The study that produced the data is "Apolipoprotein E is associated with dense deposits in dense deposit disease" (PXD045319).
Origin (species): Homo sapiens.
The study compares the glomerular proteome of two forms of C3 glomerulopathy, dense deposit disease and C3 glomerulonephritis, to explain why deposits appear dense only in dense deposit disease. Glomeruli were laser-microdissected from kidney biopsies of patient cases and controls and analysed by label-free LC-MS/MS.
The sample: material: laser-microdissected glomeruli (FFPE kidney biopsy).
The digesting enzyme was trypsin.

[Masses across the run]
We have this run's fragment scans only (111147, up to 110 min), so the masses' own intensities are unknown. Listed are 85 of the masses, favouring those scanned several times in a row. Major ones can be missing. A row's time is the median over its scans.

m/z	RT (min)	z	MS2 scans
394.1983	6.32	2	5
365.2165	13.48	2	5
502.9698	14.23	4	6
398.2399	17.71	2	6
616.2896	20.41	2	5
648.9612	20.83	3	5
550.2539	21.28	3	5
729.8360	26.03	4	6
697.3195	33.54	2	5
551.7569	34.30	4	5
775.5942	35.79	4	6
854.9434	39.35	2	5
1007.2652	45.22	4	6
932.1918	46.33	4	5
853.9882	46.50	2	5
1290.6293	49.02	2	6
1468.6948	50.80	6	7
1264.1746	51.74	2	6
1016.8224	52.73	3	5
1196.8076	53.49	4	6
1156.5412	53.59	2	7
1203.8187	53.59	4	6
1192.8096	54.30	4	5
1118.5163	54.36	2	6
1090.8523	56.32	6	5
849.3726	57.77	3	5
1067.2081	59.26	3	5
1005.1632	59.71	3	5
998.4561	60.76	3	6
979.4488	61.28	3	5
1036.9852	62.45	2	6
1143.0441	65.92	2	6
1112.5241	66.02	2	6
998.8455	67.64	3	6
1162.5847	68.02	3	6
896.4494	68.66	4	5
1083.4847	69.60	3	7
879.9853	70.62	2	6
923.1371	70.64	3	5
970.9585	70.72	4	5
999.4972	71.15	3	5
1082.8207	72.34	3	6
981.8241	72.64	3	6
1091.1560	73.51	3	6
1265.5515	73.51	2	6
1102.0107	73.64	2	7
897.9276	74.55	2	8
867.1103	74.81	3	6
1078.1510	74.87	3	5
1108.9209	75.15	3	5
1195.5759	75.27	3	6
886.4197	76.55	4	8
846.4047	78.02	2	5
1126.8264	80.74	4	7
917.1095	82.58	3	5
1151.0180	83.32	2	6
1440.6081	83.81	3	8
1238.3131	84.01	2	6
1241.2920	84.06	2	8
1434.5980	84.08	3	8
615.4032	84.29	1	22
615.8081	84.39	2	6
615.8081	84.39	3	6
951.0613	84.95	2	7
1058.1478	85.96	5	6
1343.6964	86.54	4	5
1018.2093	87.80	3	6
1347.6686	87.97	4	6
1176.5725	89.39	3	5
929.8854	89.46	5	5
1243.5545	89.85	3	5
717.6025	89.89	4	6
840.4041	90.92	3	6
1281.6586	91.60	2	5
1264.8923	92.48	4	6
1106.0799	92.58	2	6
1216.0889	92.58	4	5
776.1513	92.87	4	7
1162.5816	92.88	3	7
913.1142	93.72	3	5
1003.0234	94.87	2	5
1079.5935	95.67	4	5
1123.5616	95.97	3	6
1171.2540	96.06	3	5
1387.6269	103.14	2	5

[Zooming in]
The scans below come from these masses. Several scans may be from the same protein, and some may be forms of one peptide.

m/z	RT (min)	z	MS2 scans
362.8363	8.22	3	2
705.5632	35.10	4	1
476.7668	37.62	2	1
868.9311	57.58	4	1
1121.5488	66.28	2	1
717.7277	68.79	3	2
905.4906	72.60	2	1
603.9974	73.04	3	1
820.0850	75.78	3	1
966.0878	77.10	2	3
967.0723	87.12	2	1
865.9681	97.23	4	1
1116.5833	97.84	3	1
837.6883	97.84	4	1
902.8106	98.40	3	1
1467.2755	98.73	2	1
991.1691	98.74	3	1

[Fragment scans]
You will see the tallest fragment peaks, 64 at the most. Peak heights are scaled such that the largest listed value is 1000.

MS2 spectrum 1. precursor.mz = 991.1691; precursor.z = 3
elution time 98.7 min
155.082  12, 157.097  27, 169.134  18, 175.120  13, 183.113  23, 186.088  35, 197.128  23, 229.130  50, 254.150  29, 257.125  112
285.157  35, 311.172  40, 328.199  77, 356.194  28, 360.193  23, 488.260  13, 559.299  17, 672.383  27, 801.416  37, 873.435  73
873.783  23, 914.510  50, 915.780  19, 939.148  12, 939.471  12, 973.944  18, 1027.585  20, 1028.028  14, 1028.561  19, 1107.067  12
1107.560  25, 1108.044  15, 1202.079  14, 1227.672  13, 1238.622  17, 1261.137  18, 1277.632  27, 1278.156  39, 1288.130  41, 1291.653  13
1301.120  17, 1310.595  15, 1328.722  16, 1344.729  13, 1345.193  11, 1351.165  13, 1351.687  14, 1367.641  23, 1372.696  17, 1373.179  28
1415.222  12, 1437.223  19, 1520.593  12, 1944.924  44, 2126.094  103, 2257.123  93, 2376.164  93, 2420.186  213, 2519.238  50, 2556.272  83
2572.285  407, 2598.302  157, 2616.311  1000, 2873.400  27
Rank 1: VGAGAPVYMAAVLEYLTAEILELAGNAAR with a calcium ion in place of two protons (+37.947 Da); the site is not settled
Estimated confidence: fairly high, 90%
Protein: Histone H2A type 2-A (H2AC18, Q6FI13) (or a close relative)
Labelled peaks: 157.097 is b2, 169.134 is PV-CO internal, 175.120 is y1, 186.088 is NA internal, 197.128 is PV internal, 229.130 is y2-NH3, 257.125 is NAA internal, 285.157 is b4, 328.199 is a5, 356.194 is b5, 360.193 is PVY internal, 488.260 is y5, 559.299 is y6, 672.383 is y7, 801.416 is y8, 914.510 is y9, 939.148 is y27^3, 1027.585 is y10, 1028.028 is y19^2, 1202.079 is y22-NH3^2, 1227.672 is y12, 1328.722 is y13, 1367.641 is b14, 1372.696 is y26^2, 1944.924 is b19, 2126.094 is y20, 2257.123 is y21, 2420.186 is y22, 2519.238 is y23, 2598.302 is y24-H2O, 2616.311 is y24

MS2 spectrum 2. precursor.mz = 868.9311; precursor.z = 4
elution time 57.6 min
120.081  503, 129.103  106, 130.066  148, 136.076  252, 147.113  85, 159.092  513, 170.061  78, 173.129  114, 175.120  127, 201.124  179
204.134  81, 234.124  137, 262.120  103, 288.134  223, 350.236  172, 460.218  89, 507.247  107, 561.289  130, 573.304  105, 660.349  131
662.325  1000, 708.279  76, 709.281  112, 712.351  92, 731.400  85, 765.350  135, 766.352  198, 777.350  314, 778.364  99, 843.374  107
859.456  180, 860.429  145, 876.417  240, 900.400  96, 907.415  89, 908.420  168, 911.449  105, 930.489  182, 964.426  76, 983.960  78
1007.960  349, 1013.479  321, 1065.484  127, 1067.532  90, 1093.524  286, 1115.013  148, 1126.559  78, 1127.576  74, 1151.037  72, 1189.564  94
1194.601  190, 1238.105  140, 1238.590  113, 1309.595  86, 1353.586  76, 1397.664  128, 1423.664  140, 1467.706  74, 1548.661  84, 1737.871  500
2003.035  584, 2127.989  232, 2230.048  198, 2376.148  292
Rank 1: WSGPLSLQEVDEQ(+0.98)PQHPLHVTYAGAAVDELGK
Estimated confidence: low, 60%
Not ruled out: WSGPLSLQEVDEQPQ(+0.98)HPLHVTYAGAAVDELGK [very low, 15%]; WSGPLSLQ(+0.98)EVDEQPQHPLHVTYAGAAVDELGK [very low, 10%]
Protein: Phosphatidylethanolamine-binding protein 1 (PEBP1, P30086)
Labelled peaks (first sequence): 129.103 is y1-H2O, 136.076 is imm. Y, 147.113 is y1, 159.092 is imm. W, 204.134 is y2, 561.289 is y5, 660.349 is y6, 731.400 is y7, 859.456 is y9, 908.420 is b16-NH3^2, 911.449 is y25^3, 930.489 is y10, 1013.479 is b18-NH3^2, 1194.601 is y12, 1238.105 is y23^2, 2003.035 is y19, 2376.148 is y22

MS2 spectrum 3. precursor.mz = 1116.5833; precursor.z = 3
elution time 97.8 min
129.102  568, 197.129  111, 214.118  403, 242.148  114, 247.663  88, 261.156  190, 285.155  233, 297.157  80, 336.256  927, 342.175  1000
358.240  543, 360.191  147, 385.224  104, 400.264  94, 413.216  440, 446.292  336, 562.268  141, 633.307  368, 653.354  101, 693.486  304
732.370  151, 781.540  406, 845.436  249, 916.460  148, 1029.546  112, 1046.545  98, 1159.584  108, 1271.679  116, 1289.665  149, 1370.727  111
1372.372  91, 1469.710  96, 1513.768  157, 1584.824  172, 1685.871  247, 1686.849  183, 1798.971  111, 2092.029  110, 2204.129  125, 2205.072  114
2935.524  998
Rank 1: (+57.02)-VGAGAPVYMAAVLEYLTAEILELAGNAARDNK
Estimated confidence: low, 40%
Protein: Histone H2A type 2-A (H2AC18, Q6FI13) (or a close relative), if the peptide is right
Labelled peaks: 129.102 is a1, 197.129 is PV internal, 214.118 is b2, 242.148 is AAV internal, 261.156 is y2, 285.155 is b3, 297.157 is AGAP internal, 342.175 is b4, 360.191 is PVY internal, 413.216 is b5, 562.268 is PVYMA internal, 633.307 is PVYMAA internal, 845.436 is y8, 916.460 is y9, 1029.546 is y10, 1271.679 is y12, 1513.768 is y14, 1584.824 is y15, 1685.871 is y16, 1798.971 is y17, 2204.129 is y20, 2935.524 is y27

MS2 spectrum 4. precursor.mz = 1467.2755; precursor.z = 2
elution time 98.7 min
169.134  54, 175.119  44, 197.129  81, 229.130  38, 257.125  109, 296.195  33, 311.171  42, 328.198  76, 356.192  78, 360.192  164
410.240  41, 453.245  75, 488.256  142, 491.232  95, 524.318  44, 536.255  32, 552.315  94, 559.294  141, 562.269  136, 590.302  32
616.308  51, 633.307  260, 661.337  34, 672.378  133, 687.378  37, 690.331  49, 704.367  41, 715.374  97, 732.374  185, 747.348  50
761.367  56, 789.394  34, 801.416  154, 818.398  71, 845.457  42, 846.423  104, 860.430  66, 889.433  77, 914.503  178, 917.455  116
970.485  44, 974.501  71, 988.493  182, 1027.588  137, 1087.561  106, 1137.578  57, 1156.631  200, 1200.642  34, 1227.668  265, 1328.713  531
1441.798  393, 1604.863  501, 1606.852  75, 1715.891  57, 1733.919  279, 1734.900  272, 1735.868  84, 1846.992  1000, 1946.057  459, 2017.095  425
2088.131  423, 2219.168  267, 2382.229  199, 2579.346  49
Against scan 1, this peptide measures about 37.95 Da lighter. The peaks in common include that scan's y5, y6, y7, y8, y9, y10, y12 and y13. Shifted by that mass: scan 1's y20 to 2088.131, y21 to 2219.168, y22 to 2382.229.
Rank 1: VGAGAPVYMAAVLEYLTAEILELAGNAAR
Estimated confidence: high, 99%
Protein: Histone H2A type 2-A (H2AC18, Q6FI13) (or a close relative)
Labelled peaks: 169.134 is PV-CO internal, 175.119 is y1, 197.129 is PV internal, 229.130 is y2-NH3, 257.125 is NAA internal, 328.198 is a5, 356.192 is b5, 360.192 is PVY internal, 453.245 is b6, 488.256 is y5, 491.232 is PVYM internal, 524.318 is a7, 552.315 is b7, 559.294 is y6, 562.269 is PVYMA internal, 633.307 is PVYMAA internal, 672.378 is y7, 687.378 is a8, 715.374 is b8, 801.416 is y8, 846.423 is b9, 914.503 is y9, 917.455 is b10, 970.485 is b11-H2O, 988.493 is b11, 1027.588 is y10, 1087.561 is b12, 1156.631 is y11, 1200.642 is b13, 1227.668 is y12, 1328.713 is y13, 1441.798 is y14, 1604.863 is y15, 1715.891 is y16-H2O, 1733.919 is y16, 1846.992 is y17, 1946.057 is y18, 2017.095 is y19, 2088.131 is y20, 2219.168 is y21, 2382.229 is y22

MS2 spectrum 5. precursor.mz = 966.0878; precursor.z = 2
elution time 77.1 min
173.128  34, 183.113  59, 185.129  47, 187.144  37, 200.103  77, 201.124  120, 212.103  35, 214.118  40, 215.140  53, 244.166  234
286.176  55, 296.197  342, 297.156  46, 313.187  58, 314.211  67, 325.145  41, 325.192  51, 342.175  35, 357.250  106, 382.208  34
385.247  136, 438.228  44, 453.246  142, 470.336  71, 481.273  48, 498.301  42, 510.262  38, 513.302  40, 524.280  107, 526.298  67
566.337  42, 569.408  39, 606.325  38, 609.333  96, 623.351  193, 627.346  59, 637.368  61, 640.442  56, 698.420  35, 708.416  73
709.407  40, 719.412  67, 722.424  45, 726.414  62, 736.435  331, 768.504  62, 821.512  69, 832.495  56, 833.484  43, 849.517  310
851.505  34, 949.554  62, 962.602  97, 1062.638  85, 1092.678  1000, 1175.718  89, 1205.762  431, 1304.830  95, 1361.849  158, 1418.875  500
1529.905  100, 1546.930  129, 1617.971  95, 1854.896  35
Rank 1: VTIAQGGVLPNIQAVLLPK
Estimated confidence: high, 99%
Protein: Histone H2A type 2-A (H2AC18, Q6FI13) (or a close relative)
Labelled peaks: 173.128 is a2, 183.113 is b2-H2O, 185.129 is IA internal, 187.144 is TI-CO internal, 200.103 is AQ internal, 201.124 is b2, 212.103 is PN internal, 214.118 is GGV internal, 215.140 is TI internal, 244.166 is y2, 286.176 is TIA internal, 296.197 is b3-H2O, 313.187 is IAQ internal, 314.211 is b3, 342.175 is QGGV internal, 357.250 is y3, 385.247 is b4, 453.246 is PNIQ internal, 470.336 is y4, 513.302 is b5, 524.280 is PNIQA internal, 569.408 is y5, 609.333 is b7-H2O, 623.351 is PNIQAV internal, 627.346 is b7, 640.442 is y6, 698.420 is a8, 726.414 is b8, 768.504 is y7, 1092.678 is y10, 1205.762 is y11, 1304.830 is y12, 1361.849 is y13, 1418.875 is y14, 1529.905 is y15-NH3, 1546.930 is y15, 1617.971 is y16

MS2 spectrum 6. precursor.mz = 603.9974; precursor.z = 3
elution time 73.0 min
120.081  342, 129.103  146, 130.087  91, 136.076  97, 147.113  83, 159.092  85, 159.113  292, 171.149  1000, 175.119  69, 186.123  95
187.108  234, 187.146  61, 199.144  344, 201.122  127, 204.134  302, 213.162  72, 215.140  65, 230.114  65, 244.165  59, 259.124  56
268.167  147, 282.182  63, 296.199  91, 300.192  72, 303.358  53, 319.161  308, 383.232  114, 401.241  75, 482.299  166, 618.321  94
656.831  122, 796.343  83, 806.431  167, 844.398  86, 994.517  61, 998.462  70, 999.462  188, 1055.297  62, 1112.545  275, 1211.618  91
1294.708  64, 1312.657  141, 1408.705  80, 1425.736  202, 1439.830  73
Rank 1: VVSVLTVLHQ(+0.98)DWLN(+0.98)GK
Estimated confidence: fairly high, 95%
Protein: Immunoglobulin gamma-1 heavy chain (P0DOX5) (or a close relative)
Labelled peaks: 129.103 is y1-H2O, 130.087 is y1-NH3, 147.113 is y1, 159.092 is imm. W, 171.149 is a2, 186.123 is y2-H2O, 187.108 is y2-NH3, 187.146 is LT-CO internal, 199.144 is b2, 201.122 is TV internal, 204.134 is y2, 213.162 is VL internal, 215.140 is LT internal, 268.167 is b3-H2O, 282.182 is SVL-H2O internal, 300.192 is SVL internal, 319.161 is y3, 401.241 is SVLT internal, 618.321 is y5, 656.831 is y11^2, 806.431 is y14^2, 844.398 is y7-H2O, 999.462 is y8, 1112.545 is y9, 1211.618 is y10, 1312.657 is y11, 1408.705 is y12-NH3, 1425.736 is y12

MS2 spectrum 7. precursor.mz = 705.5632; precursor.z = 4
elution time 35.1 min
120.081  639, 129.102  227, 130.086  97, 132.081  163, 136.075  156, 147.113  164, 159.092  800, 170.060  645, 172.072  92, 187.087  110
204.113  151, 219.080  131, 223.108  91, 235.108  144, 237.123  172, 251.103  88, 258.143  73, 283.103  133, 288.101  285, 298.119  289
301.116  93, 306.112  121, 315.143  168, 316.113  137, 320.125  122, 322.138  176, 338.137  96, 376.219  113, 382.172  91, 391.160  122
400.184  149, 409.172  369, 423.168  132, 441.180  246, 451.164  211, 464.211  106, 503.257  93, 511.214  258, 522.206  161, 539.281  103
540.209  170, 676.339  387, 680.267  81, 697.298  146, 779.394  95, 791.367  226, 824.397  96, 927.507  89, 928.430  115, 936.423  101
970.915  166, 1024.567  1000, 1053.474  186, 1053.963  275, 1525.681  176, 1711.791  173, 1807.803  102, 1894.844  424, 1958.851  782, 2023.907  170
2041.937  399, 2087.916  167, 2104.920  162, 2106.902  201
Rank 1: WQQGN(+0.98)VFSC(+57.02)SVM(+15.99)HEALHN(+0.98)HYTQK
Estimated confidence: low, 50%
Not ruled out: WQQ(+0.98)GNVFSC(+57.02)SVM(+15.99)HEALHN(+0.98)HYTQK [low, 45%]
Protein: Immunoglobulin gamma-1 heavy chain (P0DOX5) (or a close relative)
Labelled peaks (first sequence): 120.081 is imm. F, 129.102 is y1-H2O, 130.086 is y1-NH3, 136.075 is imm. Y, 147.113 is y1, 159.092 is imm. W, 258.143 is y2-NH3, 298.119 is b2-NH3, 301.116 is QGN(+0.98) internal, 315.143 is b2, 376.219 is y3, 400.184 is QGN(+0.98)V internal, 539.281 is y4, 676.339 is y5, 697.298 is b6-NH3, 791.367 is y6, 928.430 is y7, 936.423 is y15^2, 970.915 is y16-H2O^2, 1053.474 is y17^2, 1525.681 is y12, 1711.791 is y14, 1894.844 is y16-CH4SO, 1958.851 is y16, 2087.916 is y17-H2O

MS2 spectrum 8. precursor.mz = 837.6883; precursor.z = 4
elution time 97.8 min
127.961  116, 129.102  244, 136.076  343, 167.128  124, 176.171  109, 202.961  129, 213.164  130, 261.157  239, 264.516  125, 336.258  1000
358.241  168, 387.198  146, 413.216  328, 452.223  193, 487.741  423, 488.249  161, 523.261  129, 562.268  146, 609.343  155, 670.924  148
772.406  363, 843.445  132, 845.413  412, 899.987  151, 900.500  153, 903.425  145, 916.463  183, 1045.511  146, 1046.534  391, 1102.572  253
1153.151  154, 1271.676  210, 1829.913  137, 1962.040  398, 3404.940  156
Rank 1: (+57.02)-VGAGAPVYMAAVLEYLTAEILELAGNAARDNK
Estimated confidence: very low, 35%
Protein: Histone H2A type 2-A (H2AC18, Q6FI13) (or a close relative), if the peptide is right
Labelled peaks: 129.102 is a1, 136.076 is imm. Y, 261.157 is y2, 413.216 is b5, 562.268 is PVYMA internal, 609.343 is b7, 772.406 is b8, 843.445 is y16^2, 845.413 is y8, 899.987 is y17^2, 916.463 is y9, 1045.511 is b11, 1102.572 is y20^2, 1271.676 is y12, 1962.040 is y18

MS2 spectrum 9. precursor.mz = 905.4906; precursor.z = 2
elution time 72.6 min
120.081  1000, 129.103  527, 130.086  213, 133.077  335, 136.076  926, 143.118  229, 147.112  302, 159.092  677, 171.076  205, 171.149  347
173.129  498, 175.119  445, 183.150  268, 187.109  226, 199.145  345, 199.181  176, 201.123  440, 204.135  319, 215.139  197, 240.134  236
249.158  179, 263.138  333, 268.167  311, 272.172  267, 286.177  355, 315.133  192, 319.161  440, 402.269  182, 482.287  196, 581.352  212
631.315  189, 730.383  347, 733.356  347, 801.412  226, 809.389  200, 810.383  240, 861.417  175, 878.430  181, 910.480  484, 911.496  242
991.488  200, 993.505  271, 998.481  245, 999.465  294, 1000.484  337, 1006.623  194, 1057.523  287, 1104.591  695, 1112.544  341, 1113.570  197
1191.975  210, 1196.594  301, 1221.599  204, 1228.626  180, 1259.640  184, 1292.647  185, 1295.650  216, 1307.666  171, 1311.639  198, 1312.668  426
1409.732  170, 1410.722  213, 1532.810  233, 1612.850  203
Rank 1: VVSVLTVLHQ(+0.98)DWLN(+0.98)GK
Estimated confidence: low, 45%
Protein: Immunoglobulin gamma-1 heavy chain (P0DOX5) (or a close relative), if the peptide is right
Labelled peaks: 129.103 is y1-H2O, 130.086 is y1-NH3, 147.112 is y1, 159.092 is imm. W, 171.149 is a2, 187.109 is y2-NH3, 199.145 is b2, 204.135 is y2, 268.167 is b3-H2O, 286.177 is b3, 319.161 is y3, 733.356 is y6, 999.465 is y8, 1112.544 is y9, 1295.650 is y11-NH3, 1312.668 is y11

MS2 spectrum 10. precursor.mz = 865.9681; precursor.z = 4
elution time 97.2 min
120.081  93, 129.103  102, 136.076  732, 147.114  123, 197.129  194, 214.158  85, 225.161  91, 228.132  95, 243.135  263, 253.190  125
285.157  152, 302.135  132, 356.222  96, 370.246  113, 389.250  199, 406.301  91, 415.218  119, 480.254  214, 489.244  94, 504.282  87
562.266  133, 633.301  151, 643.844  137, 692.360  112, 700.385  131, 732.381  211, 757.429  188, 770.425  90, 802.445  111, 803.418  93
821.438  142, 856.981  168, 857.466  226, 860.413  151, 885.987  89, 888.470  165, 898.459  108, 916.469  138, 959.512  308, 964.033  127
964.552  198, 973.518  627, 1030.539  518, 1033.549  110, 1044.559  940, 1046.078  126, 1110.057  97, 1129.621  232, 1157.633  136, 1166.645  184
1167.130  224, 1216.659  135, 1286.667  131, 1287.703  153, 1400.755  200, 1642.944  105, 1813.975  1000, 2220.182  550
Rank 1: IGVGAPVYMAAVLEYLTAEILELAGNAARDNKK
Estimated confidence: high, 99%
Protein: Core histone macro-H2A.1 (MACROH2A1, O75367)
Labelled peaks: 129.103 is y1-H2O, 136.076 is imm. Y, 147.114 is y1, 197.129 is PV internal, 228.132 is VGA internal, 243.135 is LE internal, 285.157 is GVGA internal, 302.135 is TAE internal, 389.250 is y3, 415.218 is LTAE internal, 504.282 is y4, 562.266 is PVYMA internal, 643.844 is y12^2, 700.385 is y13^2, 757.429 is b8, 802.445 is y7, 821.438 is y15^2, 856.981 is y16^2, 888.470 is b9, 959.512 is b10, 964.033 is y18^2, 973.518 is y9, 1030.539 is b11, 1044.559 is y10, 1129.621 is b12, 1157.633 is y11, 1166.645 is y21^2, 1286.667 is y12, 1813.975 is y17

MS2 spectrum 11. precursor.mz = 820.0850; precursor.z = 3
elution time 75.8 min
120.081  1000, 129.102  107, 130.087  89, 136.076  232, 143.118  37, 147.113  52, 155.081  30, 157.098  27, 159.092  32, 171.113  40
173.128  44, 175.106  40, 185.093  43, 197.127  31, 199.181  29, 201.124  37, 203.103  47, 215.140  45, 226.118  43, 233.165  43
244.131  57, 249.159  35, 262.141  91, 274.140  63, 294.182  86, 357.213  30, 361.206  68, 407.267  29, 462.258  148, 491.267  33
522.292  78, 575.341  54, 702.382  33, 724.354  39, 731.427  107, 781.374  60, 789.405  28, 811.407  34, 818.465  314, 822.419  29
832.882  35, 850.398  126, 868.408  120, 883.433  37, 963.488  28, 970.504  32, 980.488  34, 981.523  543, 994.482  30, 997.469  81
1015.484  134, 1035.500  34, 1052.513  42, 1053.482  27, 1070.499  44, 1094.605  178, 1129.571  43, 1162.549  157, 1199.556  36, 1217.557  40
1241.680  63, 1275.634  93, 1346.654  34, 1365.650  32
Rank 1: TTPPVLDSDGSFFLYSK(+27.99)LTVDK
Estimated confidence: fairly high, 90%
Protein: Immunoglobulin gamma-1 heavy chain (P0DOX5) (or a close relative)
Labelled peaks: 120.081 is imm. F, 129.102 is y1-H2O, 130.087 is y1-NH3, 136.076 is imm. Y, 147.113 is y1, 173.128 is TV-CO internal, 175.106 is a2, 185.093 is b2-H2O, 197.127 is PV internal, 201.124 is TV internal, 203.103 is b2, 215.140 is LT internal, 244.131 is y2-H2O, 262.141 is y2, 294.182 is PPV internal, 357.213 is y6-H2O^2, 361.206 is y3, 407.267 is PPVL internal, 462.258 is y4, 491.267 is y8^2, 522.292 is PPVLD internal, 575.341 is y5, 731.427 is y6, 811.407 is b8, 818.465 is y7, 981.523 is y8, 1070.499 is b11, 1094.605 is y9, 1199.556 is b12-H2O, 1217.557 is b12, 1241.680 is y10

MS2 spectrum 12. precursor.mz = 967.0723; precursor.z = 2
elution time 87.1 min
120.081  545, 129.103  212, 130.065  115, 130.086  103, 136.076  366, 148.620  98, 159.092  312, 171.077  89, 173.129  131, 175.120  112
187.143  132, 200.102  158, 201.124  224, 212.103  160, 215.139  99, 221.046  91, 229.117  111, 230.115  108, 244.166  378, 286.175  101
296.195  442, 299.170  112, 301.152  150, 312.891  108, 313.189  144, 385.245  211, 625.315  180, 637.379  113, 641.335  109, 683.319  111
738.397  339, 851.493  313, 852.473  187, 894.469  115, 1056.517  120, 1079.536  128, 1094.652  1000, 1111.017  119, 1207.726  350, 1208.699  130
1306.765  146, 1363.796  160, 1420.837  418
Compared with scan 5, this peptide measures about 1.97 Da heavier. Shared peaks include scan 5's b2, b4 and y2. Moved by the same mass: scan 5's y10 to 1094.652, y11 to 1207.726, y13 to 1363.796, y14 to 1420.837.
Rank 1: VTIAQGGVLPN(+0.98)IQ(+0.98)AVLLPK
Estimated confidence: medium, 80%
Protein: Histone H2A type 2-A (H2AC18, Q6FI13) (or a close relative), if the peptide is right
Labelled peaks: 129.103 is y1-H2O, 130.086 is y1-NH3, 173.129 is a2, 201.124 is b2, 244.166 is y2, 286.175 is TIA internal, 296.195 is b3-H2O, 313.189 is IAQ internal, 385.245 is b4, 1094.652 is y10, 1207.726 is y11, 1363.796 is y13, 1420.837 is y14

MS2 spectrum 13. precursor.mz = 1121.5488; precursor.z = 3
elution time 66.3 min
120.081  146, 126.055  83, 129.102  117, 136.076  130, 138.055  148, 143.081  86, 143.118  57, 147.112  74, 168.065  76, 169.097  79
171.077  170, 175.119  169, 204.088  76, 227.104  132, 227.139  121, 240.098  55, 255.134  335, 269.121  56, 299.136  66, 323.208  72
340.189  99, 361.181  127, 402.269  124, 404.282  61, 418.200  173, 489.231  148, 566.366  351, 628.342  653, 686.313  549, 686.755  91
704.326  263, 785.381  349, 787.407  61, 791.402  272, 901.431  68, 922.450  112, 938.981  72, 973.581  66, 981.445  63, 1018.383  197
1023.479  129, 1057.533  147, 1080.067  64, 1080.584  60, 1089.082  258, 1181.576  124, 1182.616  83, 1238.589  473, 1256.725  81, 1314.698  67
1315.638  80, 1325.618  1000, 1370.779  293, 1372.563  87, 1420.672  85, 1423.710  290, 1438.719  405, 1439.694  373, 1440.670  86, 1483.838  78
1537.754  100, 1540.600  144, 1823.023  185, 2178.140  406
Rank 1: SC(+57.02)DK(+27.99)THTC(+57.02)PPC(+57.02)PAPELLGGPSVFLFPPKPK
Estimated confidence: very low, 15%
Not ruled out: S(+27.99)C(+57.02)DKTHTC(+57.02)PPC(+57.02)PAPELLGGPSVFLFPPKPK [very low, 15%]
Protein: Immunoglobulin gamma-1 heavy chain (P0DOX5) (or a close relative), if the peptide is right
Labelled peaks (first sequence): 120.081 is imm. F, 129.102 is y1-H2O, 147.112 is y1, 227.139 is y2-NH3, 299.136 is GGPS internal, 323.208 is PPK internal, 566.366 is y5, 686.755 is b11^2, 973.581 is y8, 1018.383 is b8, 1256.725 is y11, 1325.618 is b24^2, 1370.779 is y13, 1483.838 is y14, 1540.600 is b13, 1823.023 is y17

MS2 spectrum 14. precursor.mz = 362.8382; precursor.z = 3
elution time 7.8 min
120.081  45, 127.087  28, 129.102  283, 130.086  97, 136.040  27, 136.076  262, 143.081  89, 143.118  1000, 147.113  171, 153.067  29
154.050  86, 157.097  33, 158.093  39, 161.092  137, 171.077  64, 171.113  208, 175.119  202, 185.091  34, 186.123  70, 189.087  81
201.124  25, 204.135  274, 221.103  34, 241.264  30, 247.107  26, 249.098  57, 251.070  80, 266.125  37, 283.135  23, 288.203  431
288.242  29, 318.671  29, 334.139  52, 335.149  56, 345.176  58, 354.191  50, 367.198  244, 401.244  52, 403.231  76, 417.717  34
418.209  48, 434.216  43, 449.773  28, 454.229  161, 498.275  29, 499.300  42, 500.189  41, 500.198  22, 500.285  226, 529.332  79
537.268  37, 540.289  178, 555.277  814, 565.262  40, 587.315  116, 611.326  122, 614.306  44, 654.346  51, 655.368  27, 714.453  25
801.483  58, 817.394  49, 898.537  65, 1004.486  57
Rank 1: SM(+15.99)QHSPN(+0.98)LR
Estimated confidence: fairly high, 95%
Protein: Isoform 2 of Nebulette (NEBL, O76041-2) (or a close relative)
Labelled peaks: 158.093 is y1-NH3, 171.077 is b2-CH4SO, 175.119 is y1, 288.203 is y2, 403.231 is y3, 417.717 is y7-H2O^2, 418.209 is y7-NH3^2, 500.189 is b4, 500.285 is y4, 587.315 is y5

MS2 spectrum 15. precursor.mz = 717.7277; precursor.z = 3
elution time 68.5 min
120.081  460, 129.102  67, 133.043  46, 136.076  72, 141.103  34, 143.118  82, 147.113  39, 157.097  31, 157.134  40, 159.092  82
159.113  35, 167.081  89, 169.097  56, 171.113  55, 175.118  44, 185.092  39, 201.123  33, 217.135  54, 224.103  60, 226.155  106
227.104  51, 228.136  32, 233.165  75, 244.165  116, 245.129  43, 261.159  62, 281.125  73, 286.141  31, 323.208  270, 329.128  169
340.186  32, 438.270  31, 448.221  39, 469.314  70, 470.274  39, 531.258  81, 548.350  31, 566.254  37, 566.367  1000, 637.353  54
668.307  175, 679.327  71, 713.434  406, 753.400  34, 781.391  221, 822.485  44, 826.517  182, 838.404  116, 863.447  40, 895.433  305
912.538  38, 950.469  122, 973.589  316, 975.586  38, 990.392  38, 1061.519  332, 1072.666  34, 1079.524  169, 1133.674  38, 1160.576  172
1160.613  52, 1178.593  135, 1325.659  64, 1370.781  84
Rank 1: C(+57.02)PAPELLGGPSVFLFPPKPK
Estimated confidence: high, 98%
Protein: Immunoglobulin gamma-1 heavy chain (P0DOX5) (or a close relative)
Labelled peaks: 120.081 is imm. F, 129.102 is y1-H2O, 133.043 is a1, 141.103 is PA-CO internal, 143.118 is LG-CO internal, 147.113 is y1, 157.097 is PS-CO internal, 167.081 is PS-H2O internal, 169.097 is PA internal, 171.113 is LG internal, 185.092 is PS internal, 217.135 is FP-CO internal, 226.155 is y2-H2O, 227.104 is PE internal, 228.136 is LGG internal, 233.165 is FL-CO internal, 244.165 is y2, 245.129 is FP internal, 261.159 is FL internal, 323.208 is PPK internal, 329.128 is b3, 340.186 is PEL internal, 469.314 is y4, 470.274 is FPPK internal, 566.367 is y5, 668.307 is b6, 713.434 is y6, 753.400 is a7, 781.391 is b7, 826.517 is y7, 838.404 is b8, 895.433 is b9, 973.589 is y8, 1061.519 is b11-H2O, 1079.524 is b11, 1160.576 is b12-H2O, 1178.593 is b12, 1325.659 is b13, 1370.781 is y13

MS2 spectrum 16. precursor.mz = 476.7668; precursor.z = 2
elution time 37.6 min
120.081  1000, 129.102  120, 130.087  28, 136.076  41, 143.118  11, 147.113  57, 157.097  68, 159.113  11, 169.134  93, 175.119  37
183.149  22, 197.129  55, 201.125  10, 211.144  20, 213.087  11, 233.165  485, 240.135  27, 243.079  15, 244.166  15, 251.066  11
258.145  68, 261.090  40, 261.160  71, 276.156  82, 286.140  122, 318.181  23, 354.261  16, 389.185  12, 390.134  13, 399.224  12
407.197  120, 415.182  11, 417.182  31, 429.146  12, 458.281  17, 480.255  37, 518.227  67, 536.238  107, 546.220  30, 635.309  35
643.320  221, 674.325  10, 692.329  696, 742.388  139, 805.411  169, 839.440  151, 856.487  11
Rank 1: IPVYSAFR
Estimated confidence: high, 99%
Protein: Endonuclease domain-containing 1 protein (ENDOD1, O94919)
Labelled peaks: 120.081 is imm. F, 136.076 is imm. Y, 175.119 is y1, 183.149 is a2, 211.144 is b2, 480.255 is y4, 643.320 is y5, 742.388 is y6, 839.440 is y7
Probable second peptide in the scan: FLGVEMEK/2 at m/z 476.74, with 147.113 is y1, 261.160 is b2, 276.156 is y2, 318.181 is b3, 407.197 is y3, 536.238 is y4, 635.309 is y5, 692.329 is y6, 805.411 is y7

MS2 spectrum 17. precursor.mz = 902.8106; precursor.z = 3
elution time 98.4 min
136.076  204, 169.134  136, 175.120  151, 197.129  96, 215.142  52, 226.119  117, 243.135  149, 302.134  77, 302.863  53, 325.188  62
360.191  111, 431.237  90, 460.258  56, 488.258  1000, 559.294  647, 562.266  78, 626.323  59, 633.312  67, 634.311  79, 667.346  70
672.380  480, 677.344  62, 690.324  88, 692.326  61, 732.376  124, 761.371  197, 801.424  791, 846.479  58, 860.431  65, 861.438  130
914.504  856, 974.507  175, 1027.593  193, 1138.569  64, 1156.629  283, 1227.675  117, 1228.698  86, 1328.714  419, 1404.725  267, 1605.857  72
Compared with scan 4, this peptide measures about 227.13 Da lighter. The peaks in common include scan 4's y6, y7, y8, y9, y10, y11, y12 and y13. Moved by the same mass: scan 4's b6 to 226.119 (b3 here), b7 to 325.188 (b4 here), b8 to 488.258 (b5 here), b10 to 690.324 (b7 here), b11 to 761.371 (b8 here).
Rank 1: GAPVYMAAVLEYLTAEILELAGNAAR
Estimated confidence: high, 99%
Protein: Histone H2A type 2-A (H2AC18, Q6FI13) (or a close relative)
Labelled peaks: 136.076 is imm. Y, 169.134 is PV-CO internal, 175.120 is y1, 197.129 is PV internal, 226.119 is b3, 243.135 is LE internal, 302.134 is TAE internal, 325.188 is b4, 360.191 is PVY internal, 431.237 is y4, 460.258 is a5, 488.258 is b5, 559.294 is y6, 562.266 is PVYMA internal, 633.312 is PVYMAA internal, 672.380 is y7, 690.324 is b7, 761.371 is b8, 801.424 is y8, 860.431 is b9, 914.504 is y9, 1027.593 is y10, 1156.629 is y11, 1227.675 is y12, 1328.714 is y13

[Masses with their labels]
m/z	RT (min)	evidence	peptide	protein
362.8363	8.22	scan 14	SM(+15.99)QHSPN(+0.98)LR	NEBL (or a close relative)
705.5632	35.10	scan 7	WQQGN(+0.98)VFSC(+57.02)SVM(+15.99)HEALHN(+0.98)HYTQK (site uncertain)	Immunoglobulin gamma-1 heavy chain (P0DOX5) (or a close relative)
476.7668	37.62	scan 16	IPVYSAFR	ENDOD1
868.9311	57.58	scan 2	WSGPLSLQEVDEQ(+0.98)PQHPLHVTYAGAAVDELGK (site uncertain)	PEBP1
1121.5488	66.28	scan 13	SC(+57.02)DK(+27.99)THTC(+57.02)PPC(+57.02)PAPELLGGPSVFLFPPKPK (only a guess)	Immunoglobulin gamma-1 heavy chain (P0DOX5) (or a close relative), if the peptide is right
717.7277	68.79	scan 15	C(+57.02)PAPELLGGPSVFLFPPKPK	Immunoglobulin gamma-1 heavy chain (P0DOX5) (or a close relative)
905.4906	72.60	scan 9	VVSVLTVLHQ(+0.98)DWLN(+0.98)GK (only a guess)	Immunoglobulin gamma-1 heavy chain (P0DOX5) (or a close relative), if the peptide is right
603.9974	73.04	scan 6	VVSVLTVLHQ(+0.98)DWLN(+0.98)GK	Immunoglobulin gamma-1 heavy chain (P0DOX5) (or a close relative)
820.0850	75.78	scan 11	TTPPVLDSDGSFFLYSK(+27.99)LTVDK	Immunoglobulin gamma-1 heavy chain (P0DOX5) (or a close relative)
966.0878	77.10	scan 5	VTIAQGGVLPNIQAVLLPK	H2AC18 (or a close relative)
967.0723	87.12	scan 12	VTIAQGGVLPN(+0.98)IQ(+0.98)AVLLPK (uncertain)	H2AC18 (or a close relative), if the peptide is right
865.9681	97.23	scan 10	IGVGAPVYMAAVLEYLTAEILELAGNAARDNKK	MACROH2A1
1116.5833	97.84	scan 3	(+57.02)-VGAGAPVYMAAVLEYLTAEILELAGNAARDNK (only a guess)	H2AC18 (or a close relative), if the peptide is right
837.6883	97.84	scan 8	(+57.02)-VGAGAPVYMAAVLEYLTAEILELAGNAARDNK (only a guess)	H2AC18 (or a close relative), if the peptide is right
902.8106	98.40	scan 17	GAPVYMAAVLEYLTAEILELAGNAAR	H2AC18 (or a close relative)
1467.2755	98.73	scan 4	VGAGAPVYMAAVLEYLTAEILELAGNAAR	H2AC18 (or a close relative)
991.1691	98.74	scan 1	VGAGAPVYMAAVLEYLTAEILELAGNAAR, carrying a calcium ion in place of two protons (+37.947 Da) at an undetermined site	H2AC18 (or a close relative)

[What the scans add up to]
- Scans 1, 4, 5 and 17: 3 peptides of Histone H2A type 2-A (H2AC18, Q6FI13). These scans cover residues 44-72 and 101-119 of its 130 residues. Each could also come from a close relative. Scans 3, 8 and 12 may belong here too.
- Scans 6, 7, 11 and 15: 4 peptides of Immunoglobulin gamma-1 heavy chain (P0DOX5). These scans cover residues 231-250, 304-319, 395-416 and 419-441 of its 449 residues. Each could also come from a close relative. Scans 9 and 13 may belong here too.